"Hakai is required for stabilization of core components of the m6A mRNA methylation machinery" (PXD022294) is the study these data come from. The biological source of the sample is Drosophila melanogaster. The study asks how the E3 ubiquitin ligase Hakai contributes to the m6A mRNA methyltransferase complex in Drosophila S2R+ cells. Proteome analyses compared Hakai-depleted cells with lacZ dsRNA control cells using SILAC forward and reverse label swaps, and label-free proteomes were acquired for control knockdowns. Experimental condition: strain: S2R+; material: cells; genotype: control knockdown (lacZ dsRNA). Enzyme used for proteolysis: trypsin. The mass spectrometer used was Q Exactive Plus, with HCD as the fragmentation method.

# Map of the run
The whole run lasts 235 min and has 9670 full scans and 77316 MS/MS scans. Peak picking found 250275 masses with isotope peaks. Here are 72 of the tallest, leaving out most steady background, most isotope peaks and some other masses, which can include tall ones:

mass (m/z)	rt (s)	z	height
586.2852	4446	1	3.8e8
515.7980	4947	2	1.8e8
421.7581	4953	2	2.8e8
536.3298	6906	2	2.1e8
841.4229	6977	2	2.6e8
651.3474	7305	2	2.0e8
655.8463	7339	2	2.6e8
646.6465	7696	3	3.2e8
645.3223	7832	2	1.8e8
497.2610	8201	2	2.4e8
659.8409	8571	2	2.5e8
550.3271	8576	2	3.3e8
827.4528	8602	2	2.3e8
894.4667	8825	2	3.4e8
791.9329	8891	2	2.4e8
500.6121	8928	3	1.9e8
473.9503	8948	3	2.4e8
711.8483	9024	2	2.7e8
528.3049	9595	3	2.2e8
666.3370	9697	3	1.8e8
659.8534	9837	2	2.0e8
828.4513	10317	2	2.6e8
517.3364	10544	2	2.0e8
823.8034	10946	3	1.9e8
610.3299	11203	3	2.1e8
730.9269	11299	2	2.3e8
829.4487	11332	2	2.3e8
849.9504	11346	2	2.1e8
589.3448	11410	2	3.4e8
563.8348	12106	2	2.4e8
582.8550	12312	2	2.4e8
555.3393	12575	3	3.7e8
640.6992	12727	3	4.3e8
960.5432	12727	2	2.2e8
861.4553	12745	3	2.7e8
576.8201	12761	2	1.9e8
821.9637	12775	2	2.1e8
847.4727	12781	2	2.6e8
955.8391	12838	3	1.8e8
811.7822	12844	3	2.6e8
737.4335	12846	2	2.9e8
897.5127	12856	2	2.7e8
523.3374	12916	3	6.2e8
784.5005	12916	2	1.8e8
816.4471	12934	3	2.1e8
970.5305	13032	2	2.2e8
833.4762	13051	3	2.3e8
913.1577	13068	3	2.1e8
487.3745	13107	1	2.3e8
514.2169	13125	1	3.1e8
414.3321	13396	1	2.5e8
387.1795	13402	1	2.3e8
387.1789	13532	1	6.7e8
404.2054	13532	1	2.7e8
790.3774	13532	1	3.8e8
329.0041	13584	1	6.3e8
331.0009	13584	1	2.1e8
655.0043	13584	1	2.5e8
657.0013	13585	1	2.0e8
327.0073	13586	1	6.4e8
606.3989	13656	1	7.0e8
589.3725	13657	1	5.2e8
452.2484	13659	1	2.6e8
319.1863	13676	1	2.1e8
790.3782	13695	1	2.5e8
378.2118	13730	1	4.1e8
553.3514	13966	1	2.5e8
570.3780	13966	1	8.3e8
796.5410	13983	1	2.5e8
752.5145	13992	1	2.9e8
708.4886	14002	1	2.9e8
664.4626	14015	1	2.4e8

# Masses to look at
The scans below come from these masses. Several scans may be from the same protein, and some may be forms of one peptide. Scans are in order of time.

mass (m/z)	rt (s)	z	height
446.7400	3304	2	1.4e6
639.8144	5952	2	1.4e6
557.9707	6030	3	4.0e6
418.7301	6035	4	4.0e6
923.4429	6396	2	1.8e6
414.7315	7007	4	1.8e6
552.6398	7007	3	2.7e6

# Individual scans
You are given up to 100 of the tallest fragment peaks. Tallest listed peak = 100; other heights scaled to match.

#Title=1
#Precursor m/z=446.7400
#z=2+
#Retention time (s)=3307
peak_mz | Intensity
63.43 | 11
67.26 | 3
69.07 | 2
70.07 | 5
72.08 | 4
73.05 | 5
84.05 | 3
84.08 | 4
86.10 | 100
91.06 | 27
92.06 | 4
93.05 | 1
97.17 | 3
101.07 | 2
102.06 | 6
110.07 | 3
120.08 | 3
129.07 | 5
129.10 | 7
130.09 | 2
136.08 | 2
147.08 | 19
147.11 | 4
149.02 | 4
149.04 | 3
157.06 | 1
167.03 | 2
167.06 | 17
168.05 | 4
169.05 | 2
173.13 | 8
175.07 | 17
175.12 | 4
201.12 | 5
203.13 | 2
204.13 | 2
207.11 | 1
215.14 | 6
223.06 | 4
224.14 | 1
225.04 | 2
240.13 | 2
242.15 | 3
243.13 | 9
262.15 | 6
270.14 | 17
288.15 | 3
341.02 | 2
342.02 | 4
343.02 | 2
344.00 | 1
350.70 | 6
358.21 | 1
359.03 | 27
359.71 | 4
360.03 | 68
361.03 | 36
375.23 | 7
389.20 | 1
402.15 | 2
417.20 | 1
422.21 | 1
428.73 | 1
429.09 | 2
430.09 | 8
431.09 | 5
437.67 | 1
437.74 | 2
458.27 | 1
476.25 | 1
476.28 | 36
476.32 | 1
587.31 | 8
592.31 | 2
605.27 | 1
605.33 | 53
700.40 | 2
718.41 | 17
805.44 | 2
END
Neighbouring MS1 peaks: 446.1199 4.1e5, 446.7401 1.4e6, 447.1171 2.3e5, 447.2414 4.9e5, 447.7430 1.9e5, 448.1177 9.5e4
Proposed peptides: {"SSIETLSR": "confident"}
Source protein: Oxysterol-binding protein (Orp8, A0A0B4JDG2)
Peak annotations: 175.12 y1 +R, 262.15 y2 +S, 375.23 y3 +L, 476.28 y4 +T, 605.33 y5 +E, 718.41 y6 +I, 359.71 y6++, 805.44 y7 +S, 175.07 b2 +SS, 288.15 b3 +I, 417.20 b4 +E, 358.21 y3-NH3, 458.27 y4-H2O, 587.31 y5-H2O, 700.40 y6-H2O, 350.70 y6-H2O++, 157.06 b2-H2O, 270.14 b3-H2O, 147.08 a2, 389.20 a4, 437.74 prec-H2O++, 173.13 SI-CO internal, 201.12 SI internal, 215.14 TL internal, 243.13 IE internal, 84.05 imm(E-H2O), 86.10 imm(L/I), 102.06 imm(E)

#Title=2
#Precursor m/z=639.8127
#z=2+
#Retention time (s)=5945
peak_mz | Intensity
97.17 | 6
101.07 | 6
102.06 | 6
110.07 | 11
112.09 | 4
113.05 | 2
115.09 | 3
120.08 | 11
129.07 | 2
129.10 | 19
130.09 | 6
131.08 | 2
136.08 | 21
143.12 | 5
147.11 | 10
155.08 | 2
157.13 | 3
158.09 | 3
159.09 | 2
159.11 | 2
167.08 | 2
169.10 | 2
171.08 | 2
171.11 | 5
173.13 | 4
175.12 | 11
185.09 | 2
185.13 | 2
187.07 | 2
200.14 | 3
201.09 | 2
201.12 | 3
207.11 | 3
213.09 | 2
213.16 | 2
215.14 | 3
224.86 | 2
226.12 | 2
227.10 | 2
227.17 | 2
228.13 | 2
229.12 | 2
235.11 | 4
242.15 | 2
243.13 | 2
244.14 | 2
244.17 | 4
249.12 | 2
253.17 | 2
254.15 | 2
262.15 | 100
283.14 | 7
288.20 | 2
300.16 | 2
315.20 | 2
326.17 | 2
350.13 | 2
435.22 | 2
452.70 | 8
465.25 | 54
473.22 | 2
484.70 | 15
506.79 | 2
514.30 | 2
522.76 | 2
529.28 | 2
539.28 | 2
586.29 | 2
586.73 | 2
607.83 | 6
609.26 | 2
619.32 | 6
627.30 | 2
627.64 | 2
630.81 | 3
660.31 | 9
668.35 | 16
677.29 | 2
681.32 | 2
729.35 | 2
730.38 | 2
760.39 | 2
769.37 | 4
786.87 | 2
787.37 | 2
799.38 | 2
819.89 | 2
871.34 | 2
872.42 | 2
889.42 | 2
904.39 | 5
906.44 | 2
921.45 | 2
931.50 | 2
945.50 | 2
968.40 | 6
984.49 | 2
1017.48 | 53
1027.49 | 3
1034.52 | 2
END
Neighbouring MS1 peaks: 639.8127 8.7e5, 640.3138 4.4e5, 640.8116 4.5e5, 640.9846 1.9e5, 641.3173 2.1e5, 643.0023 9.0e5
Proposed peptides: {"YADLRPWDSR": "doubtful"}
Source protein: Oxysterol-binding protein (Orp8, A0A0B4JDG2), if the peptide is right
Peak annotations: 175.12 y1 +R, 262.15 y2 +S, 660.31 y5 +PWD, 465.25 y7++ +LR, 522.76 y8++ +D, 235.11 b2 +YA, 350.13 b3 +D, 619.32 b5 +LR, 1017.48 b8 +PWD, 158.09 y1-NH3, 244.14 y2-H2O, 799.38 y6-NH3, 1027.49 y8-NH3, 207.11 a2, 630.81 prec-H2O++, 187.07 AD internal, 201.12 DL-CO internal, 229.12 DL internal, 300.16 ADL internal, 112.09 imm(R-NH3), 136.08 imm(Y), 159.09 imm(W)

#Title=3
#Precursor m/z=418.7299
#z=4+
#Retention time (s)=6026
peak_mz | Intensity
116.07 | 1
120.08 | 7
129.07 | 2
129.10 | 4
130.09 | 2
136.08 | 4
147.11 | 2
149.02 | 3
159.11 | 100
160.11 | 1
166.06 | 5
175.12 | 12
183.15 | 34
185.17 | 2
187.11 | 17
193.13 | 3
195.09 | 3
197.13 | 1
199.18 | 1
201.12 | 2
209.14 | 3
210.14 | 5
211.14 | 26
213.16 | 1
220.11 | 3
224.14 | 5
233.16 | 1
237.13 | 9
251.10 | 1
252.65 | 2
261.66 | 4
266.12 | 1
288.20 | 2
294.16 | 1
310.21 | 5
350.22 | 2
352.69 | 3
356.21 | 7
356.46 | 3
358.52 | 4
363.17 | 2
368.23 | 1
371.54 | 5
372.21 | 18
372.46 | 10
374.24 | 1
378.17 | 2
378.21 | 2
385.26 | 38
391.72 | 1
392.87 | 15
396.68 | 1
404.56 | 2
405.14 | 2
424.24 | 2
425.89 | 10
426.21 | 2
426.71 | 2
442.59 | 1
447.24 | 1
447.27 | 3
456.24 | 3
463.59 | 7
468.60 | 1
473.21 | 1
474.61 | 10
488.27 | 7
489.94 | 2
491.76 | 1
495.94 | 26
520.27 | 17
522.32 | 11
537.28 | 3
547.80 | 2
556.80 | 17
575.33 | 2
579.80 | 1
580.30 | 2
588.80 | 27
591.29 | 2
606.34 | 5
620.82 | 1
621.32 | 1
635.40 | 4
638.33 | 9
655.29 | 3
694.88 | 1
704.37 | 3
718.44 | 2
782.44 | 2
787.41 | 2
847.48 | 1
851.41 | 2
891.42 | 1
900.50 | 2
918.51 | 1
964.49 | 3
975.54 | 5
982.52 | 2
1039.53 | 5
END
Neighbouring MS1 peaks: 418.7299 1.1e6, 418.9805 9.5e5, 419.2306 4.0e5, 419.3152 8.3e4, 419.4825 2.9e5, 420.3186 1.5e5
Proposed peptides: {"SVPIVHGAEM[+15.9949]IHPLR": "confident"}
Source protein: Oxysterol-binding protein (Orp8, A0A0B4JDG2)
Peak annotations: 175.12 y1 +R, 288.20 y2 +L, 385.26 y3 +P, 193.13 y3++, 522.32 y4 +H, 261.66 y4++, 635.40 y5 +I, 782.44 y6 +M[+15.9949], 391.72 y6++, 456.24 y7++ +E, 982.52 y8 +A, 491.76 y8++, 1039.53 y9 +G, 520.27 y9++, 588.80 y10++ +H, 392.87 y10+++, 638.33 y11++ +V, 425.89 y11+++, 694.88 y12++ +I, 463.59 y12+++, 495.94 y13+++ +P, 372.21 y13++++, 187.11 b2 +SV, 368.23 y3-NH3, 718.44 y6-CH4SO, 847.48 y7-CH4SO, 424.24 y7-CH4SO++, 447.24 y7-H2O++, 918.51 y8-CH4SO, 975.54 y9-CH4SO, 488.27 y9-CH4SO++, 556.80 y10-CH4SO++, 579.80 y10-H2O++, 606.34 y11-CH4SO++, 159.11 a2, 129.07 GA internal, 183.15 PI-CO internal, 185.17 IV-CO internal, 195.09 HG internal, 197.13 VP internal, 209.14 VH-CO internal, 211.14 PI internal, 213.16 IV internal, 237.13 VH internal, 266.12 HGA internal, 294.16 VHG internal, 310.21 VPI internal, 350.22 IVH internal, 405.14 GAEM[+15.9949] internal, 447.27 PIVH internal, 575.33 PIVHGA internal, 372.46 y13++++ isotope, 580.30 y10-H2O++ isotope

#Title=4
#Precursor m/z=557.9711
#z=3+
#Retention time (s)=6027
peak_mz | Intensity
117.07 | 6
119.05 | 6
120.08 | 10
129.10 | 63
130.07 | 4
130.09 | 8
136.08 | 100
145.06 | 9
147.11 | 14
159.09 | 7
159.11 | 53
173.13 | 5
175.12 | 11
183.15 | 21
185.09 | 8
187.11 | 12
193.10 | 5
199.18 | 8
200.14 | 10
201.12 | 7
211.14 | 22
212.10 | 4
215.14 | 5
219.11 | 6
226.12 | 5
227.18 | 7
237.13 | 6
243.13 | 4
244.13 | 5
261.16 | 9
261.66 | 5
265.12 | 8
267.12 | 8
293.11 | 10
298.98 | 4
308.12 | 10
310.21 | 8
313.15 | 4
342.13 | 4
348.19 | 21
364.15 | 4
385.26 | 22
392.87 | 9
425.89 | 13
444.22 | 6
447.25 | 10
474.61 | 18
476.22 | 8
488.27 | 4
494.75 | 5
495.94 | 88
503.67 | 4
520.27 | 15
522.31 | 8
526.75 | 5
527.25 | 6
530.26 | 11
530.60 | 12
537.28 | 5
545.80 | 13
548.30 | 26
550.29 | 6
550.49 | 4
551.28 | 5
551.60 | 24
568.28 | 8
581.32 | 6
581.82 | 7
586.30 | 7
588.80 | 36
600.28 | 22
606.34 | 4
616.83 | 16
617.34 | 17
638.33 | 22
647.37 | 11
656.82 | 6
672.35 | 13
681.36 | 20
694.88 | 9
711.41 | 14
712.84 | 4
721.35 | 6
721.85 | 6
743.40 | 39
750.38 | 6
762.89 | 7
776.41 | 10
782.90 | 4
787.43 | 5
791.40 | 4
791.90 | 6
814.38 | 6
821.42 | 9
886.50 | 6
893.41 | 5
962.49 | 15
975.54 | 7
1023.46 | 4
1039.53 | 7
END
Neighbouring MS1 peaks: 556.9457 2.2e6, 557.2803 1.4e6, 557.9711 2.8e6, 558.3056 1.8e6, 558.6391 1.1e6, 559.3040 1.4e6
Same neutral mass as scan 3, at another charge and at about the same time. Shared peaks include that scan's y4, y4++, y9, y9++, y10++, y11++, y12++ and y13+++.
Proposed peptides: {"SVPIVHGAEM[+15.9949]IHPLR": "confident"}
Source protein: Oxysterol-binding protein (Orp8, A0A0B4JDG2)
Peak annotations: 175.12 y1 +R, 385.26 y3 +PL, 522.31 y4 +H, 261.66 y4++, 1039.53 y9, 520.27 y9++, 588.80 y10++ +H, 638.33 y11++ +V, 694.88 y12++ +I, 743.40 y13++ +P, 495.94 y13+++, 187.11 b2 +SV, 975.54 y9-CH4SO, 488.27 y9-CH4SO++, 606.34 y11-CH4SO++, 711.41 y13-CH4SO++, 159.11 a2
Further peaks fit a co-eluting peptide: SGYEAAKWEVTVSNK, charge 3, m/z 556.95; its peaks: 145.06 b2, 147.11 y1, 261.16 y2, 308.12 b3, 348.19 y3, 447.25 y4, 548.30 y5, 647.37 y6, 776.41 y7, 962.49 y8

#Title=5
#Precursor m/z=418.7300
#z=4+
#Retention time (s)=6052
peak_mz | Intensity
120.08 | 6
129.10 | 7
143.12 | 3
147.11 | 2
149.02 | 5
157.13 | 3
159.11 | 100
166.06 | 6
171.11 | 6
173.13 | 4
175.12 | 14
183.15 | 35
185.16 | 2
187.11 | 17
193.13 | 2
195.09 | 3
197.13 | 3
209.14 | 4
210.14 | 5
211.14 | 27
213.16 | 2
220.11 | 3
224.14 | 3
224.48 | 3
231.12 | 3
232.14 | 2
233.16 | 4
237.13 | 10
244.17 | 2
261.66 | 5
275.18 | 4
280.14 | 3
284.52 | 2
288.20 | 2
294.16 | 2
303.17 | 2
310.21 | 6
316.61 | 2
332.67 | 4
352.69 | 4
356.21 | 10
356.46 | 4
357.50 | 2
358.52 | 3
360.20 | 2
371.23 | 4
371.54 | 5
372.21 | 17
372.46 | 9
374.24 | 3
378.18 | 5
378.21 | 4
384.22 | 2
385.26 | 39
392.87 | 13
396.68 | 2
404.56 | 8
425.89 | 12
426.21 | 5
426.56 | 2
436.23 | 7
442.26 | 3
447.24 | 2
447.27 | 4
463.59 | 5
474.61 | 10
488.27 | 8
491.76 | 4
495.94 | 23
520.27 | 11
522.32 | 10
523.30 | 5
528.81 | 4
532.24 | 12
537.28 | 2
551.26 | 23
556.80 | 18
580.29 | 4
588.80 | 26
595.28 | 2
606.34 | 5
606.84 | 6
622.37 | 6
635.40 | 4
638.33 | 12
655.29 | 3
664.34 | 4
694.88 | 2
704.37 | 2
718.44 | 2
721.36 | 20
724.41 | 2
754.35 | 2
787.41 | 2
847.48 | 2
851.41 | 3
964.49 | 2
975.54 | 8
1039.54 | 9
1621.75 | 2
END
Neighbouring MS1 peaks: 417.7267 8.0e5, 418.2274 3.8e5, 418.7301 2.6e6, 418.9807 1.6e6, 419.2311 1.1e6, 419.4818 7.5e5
Same precursor as scan 3 and at about the same time. The peaks in common include that scan's y10++, y10+++, y11++, y11+++, y12++, y12+++, y13+++ and y13++++.
Proposed peptides: {"SVPIVHGAEM[+15.9949]IHPLR": "confident"}
Source protein: Oxysterol-binding protein (Orp8, A0A0B4JDG2)
Peak annotations: 175.12 y1 +R, 288.20 y2 +L, 385.26 y3 +P, 193.13 y3++, 522.32 y4 +H, 261.66 y4++, 635.40 y5 +I, 491.76 y8++ +AEM[+15.9949], 1039.54 y9 +G, 520.27 y9++, 588.80 y10++ +H, 392.87 y10+++, 638.33 y11++ +V, 425.89 y11+++, 694.88 y12++ +I, 463.59 y12+++, 495.94 y13+++ +P, 372.21 y13++++, 187.11 b2 +SV, 718.44 y6-CH4SO, 847.48 y7-CH4SO, 447.24 y7-H2O++, 975.54 y9-CH4SO, 488.27 y9-CH4SO++, 556.80 y10-CH4SO++, 580.29 y10-NH3++, 606.34 y11-CH4SO++, 159.11 a2, 183.15 PI-CO internal, 185.16 IV-CO internal, 195.09 HG internal, 197.13 VP internal, 209.14 VH-CO internal, 211.14 PI internal, 213.16 IV internal, 237.13 VH internal, 294.16 VHG internal, 310.21 VPI internal, 447.27 PIVH internal, 372.46 y13++++ isotope, 606.84 y11-CH4SO++ isotope

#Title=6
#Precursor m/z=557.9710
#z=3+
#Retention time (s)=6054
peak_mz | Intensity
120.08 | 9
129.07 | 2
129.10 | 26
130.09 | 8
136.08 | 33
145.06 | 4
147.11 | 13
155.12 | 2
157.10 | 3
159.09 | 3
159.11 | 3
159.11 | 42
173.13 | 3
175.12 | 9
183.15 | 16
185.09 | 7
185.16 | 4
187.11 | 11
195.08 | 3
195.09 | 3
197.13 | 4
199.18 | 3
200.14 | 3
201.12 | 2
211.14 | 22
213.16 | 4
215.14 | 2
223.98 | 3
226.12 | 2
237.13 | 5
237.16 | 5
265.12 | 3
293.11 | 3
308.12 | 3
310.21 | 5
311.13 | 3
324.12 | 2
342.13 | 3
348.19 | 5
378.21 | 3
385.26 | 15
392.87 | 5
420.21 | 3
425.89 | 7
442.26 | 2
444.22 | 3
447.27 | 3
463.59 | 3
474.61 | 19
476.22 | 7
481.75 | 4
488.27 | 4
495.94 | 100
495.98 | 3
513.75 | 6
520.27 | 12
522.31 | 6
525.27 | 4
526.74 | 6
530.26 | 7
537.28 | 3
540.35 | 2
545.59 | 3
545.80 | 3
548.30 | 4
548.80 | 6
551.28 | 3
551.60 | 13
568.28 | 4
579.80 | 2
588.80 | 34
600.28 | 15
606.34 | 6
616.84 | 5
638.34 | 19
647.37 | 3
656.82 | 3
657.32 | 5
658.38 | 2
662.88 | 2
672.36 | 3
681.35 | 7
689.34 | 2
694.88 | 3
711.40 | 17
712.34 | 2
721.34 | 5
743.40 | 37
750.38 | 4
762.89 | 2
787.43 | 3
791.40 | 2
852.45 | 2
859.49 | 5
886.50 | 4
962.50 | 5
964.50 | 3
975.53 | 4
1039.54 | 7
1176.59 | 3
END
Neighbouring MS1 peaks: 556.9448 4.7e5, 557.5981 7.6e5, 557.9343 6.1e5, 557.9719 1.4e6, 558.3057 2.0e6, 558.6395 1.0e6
Same neutral mass as scan 5, at another charge and at about the same time. Shared peaks include that scan's y4, y9, y9++, y10++, y11++, y12++, y12+++ and y13+++.
Proposed peptides: {"SVPIVHGAEM[+15.9949]IHPLR": "confident"}
Source protein: Oxysterol-binding protein (Orp8, A0A0B4JDG2)
Peak annotations: 175.12 y1 +R, 385.26 y3 +PL, 522.31 y4 +H, 1039.54 y9, 520.27 y9++, 1176.59 y10 +H, 588.80 y10++, 638.34 y11++ +V, 694.88 y12++ +I, 463.59 y12+++, 743.40 y13++ +P, 495.94 y13+++, 187.11 b2 +SV, 964.50 y8-H2O, 975.53 y9-CH4SO, 488.27 y9-CH4SO++, 579.80 y10-H2O++, 606.34 y11-CH4SO++, 662.88 y12-CH4SO++, 711.40 y13-CH4SO++, 159.11 a2, 310.21 VPI internal, 447.27 PIVH internal
Further peaks fit a co-eluting peptide: SGYEAAKWEVTVSNK, charge 3, m/z 556.95; its peaks: 145.06 b2, 147.11 y1, 308.12 b3, 348.19 y3, 548.30 y5, 647.37 y6, 962.50 y8

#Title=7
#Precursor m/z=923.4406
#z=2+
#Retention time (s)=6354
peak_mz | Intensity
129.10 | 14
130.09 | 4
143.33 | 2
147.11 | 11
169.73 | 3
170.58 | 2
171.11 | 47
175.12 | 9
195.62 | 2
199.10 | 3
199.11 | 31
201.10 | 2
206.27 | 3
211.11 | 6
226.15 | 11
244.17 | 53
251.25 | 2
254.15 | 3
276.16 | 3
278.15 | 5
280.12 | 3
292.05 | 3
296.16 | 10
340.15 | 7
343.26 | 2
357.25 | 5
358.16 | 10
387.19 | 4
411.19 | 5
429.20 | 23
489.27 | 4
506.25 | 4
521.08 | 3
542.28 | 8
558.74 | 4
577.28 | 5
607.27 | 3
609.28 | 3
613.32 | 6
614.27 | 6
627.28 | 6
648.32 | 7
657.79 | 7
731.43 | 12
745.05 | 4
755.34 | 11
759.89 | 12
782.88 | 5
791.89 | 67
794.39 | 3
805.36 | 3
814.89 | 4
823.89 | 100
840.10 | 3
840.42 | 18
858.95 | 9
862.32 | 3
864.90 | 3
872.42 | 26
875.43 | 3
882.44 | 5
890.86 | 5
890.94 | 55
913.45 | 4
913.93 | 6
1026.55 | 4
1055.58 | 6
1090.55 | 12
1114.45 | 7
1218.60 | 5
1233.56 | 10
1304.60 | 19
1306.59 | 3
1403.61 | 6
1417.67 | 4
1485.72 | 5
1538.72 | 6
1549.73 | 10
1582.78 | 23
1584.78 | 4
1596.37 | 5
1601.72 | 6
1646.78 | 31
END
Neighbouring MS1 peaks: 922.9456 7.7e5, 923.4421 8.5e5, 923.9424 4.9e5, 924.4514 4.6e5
Proposed peptides: {"[+42.0106]-VSEAIANEDQVAATEEK": "fairly confident"}
Source protein: Oxysterol-binding protein (Orp8, A0A0B4JDG2)
Peak annotations: 147.11 y1 +K, 276.16 y2 +E, 506.25 y4 +TE, 577.28 y5 +A, 648.32 y6 +A, 1233.56 y11, 1304.60 y12 +A, 1417.67 y13 +I, 358.16 b3 +[+42.0106]-VSE, 429.20 b4 +A, 542.28 b5 +I, 613.32 b6 +A, 129.10 y1-H2O, 130.09 y1-NH3, 387.19 y3-H2O, 211.11 b2-H2O, 340.15 b3-H2O, 411.19 b4-H2O

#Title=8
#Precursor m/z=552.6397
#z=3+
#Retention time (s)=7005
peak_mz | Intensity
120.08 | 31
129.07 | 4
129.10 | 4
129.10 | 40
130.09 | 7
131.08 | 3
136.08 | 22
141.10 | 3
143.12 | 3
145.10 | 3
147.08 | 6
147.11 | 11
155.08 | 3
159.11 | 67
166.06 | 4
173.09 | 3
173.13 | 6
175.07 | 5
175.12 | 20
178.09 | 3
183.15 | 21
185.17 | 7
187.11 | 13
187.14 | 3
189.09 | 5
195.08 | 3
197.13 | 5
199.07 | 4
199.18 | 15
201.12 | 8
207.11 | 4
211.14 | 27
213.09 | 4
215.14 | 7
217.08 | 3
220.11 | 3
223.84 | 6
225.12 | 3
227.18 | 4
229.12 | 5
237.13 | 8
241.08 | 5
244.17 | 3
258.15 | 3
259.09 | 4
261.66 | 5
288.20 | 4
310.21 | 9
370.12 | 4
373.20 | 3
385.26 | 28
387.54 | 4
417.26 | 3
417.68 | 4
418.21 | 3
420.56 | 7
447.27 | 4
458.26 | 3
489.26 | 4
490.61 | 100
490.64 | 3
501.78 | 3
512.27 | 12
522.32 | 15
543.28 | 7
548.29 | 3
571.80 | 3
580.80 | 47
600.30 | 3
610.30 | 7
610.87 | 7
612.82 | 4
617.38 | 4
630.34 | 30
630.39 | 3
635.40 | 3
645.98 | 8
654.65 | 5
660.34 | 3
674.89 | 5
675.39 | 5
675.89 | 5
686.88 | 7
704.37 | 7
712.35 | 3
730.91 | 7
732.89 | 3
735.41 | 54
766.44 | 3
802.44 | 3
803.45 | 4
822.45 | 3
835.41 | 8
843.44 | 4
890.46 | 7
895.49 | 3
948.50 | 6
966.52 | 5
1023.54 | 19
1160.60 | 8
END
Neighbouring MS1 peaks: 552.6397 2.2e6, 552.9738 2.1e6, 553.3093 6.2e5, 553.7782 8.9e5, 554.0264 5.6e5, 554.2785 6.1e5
Relative to scan 3, this peptide measures about 15.99 Da lighter. Shared peaks include scan 3's b2, y1, y2, y3, y4, y4++ and y5. Moved by the same mass, divided by the ion's charge: scan 3's y6 to 766.44, y8 to 966.52, y9 to 1023.54, y9++ to 512.27, y10++ to 580.80.
Proposed peptides: {"SVPIVHGAEMIHPLR": "confident"}
Source protein: Oxysterol-binding protein (Orp8, A0A0B4JDG2)
Peak annotations: 175.12 y1 +R, 288.20 y2 +L, 385.26 y3 +P, 522.32 y4 +H, 261.66 y4++, 635.40 y5 +I, 766.44 y6 +M, 895.49 y7 +E, 966.52 y8 +A, 1023.54 y9 +G, 512.27 y9++, 1160.60 y10 +H, 580.80 y10++, 630.34 y11++ +V, 686.88 y12++ +I, 458.26 y12+++, 735.41 y13++ +P, 490.61 y13+++, 187.11 b2 +SV, 948.50 y8-H2O, 571.80 y10-H2O++, 159.11 a2, 310.21 VPI internal, 447.27 PIVH internal

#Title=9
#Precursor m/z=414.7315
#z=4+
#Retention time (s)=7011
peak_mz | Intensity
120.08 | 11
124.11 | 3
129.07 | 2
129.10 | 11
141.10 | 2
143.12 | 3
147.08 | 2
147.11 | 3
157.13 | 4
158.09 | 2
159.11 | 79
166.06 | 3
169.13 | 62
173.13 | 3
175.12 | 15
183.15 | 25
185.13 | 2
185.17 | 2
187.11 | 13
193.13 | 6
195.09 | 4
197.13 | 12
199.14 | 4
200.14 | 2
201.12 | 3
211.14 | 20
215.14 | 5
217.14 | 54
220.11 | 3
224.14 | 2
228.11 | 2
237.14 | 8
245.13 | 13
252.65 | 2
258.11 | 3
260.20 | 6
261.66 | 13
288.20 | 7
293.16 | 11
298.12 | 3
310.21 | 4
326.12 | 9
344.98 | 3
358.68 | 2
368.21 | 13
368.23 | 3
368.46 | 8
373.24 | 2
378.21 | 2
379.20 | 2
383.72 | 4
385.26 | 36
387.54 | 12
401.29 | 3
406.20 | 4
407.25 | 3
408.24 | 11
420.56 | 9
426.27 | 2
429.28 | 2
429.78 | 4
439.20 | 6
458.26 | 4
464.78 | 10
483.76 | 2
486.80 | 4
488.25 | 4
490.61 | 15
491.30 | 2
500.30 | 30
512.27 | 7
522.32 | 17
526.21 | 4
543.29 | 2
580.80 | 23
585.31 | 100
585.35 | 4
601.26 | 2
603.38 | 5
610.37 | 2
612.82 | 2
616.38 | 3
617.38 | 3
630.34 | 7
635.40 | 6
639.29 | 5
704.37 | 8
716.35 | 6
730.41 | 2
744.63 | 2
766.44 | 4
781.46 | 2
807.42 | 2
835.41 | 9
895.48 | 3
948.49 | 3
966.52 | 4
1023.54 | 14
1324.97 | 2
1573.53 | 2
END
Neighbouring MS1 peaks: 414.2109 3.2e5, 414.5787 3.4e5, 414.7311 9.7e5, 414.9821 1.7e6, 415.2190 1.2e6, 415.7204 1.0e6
Same neutral mass as scan 8, in a different charge state and at about the same time. The peaks in common include that scan's y7, y8, y9, y9++, y10++, y11++, y12+++ and y13+++.
Proposed peptides: {"SVPIVHGAEMIHPLR": "confident"}
Source protein: Oxysterol-binding protein (Orp8, A0A0B4JDG2)
Peak annotations: 175.12 y1 +R, 288.20 y2 +L, 385.26 y3 +P, 193.13 y3++, 522.32 y4 +H, 261.66 y4++, 635.40 y5 +I, 766.44 y6 +M, 383.72 y6++, 895.48 y7 +E, 966.52 y8 +A, 483.76 y8++, 1023.54 y9 +G, 512.27 y9++, 580.80 y10++ +H, 387.54 y10+++, 630.34 y11++ +V, 420.56 y11+++, 458.26 y12+++ +I, 490.61 y13+++ +P, 368.21 y13++++, 187.11 b2 +SV, 158.09 y1-NH3, 368.23 y3-NH3, 159.11 a2, 258.11 GAE internal, 310.21 VPI internal, 368.46 y13++++ isotope

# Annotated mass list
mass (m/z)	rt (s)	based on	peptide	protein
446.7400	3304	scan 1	SSIETLSR	Orp8
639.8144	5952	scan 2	YADLRPWDSR (only a guess)	Orp8, if the peptide is right
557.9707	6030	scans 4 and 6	SVPIVHGAEM[+15.9949]IHPLR	Orp8
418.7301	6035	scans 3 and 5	SVPIVHGAEM[+15.9949]IHPLR	Orp8
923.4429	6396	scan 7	[+42.0106]-VSEAIANEDQVAATEEK	Orp8
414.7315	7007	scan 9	SVPIVHGAEMIHPLR	Orp8
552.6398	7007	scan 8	SVPIVHGAEMIHPLR	Orp8

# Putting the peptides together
- Scans 1, 3, 4, 5, 6, 7, 8 and 9: 3 peptides of Oxysterol-binding protein (Orp8, A0A0B4JDG2). These scans cover residues 719-735 and 802-824 of its 956 residues. Scan 2 may belong here too.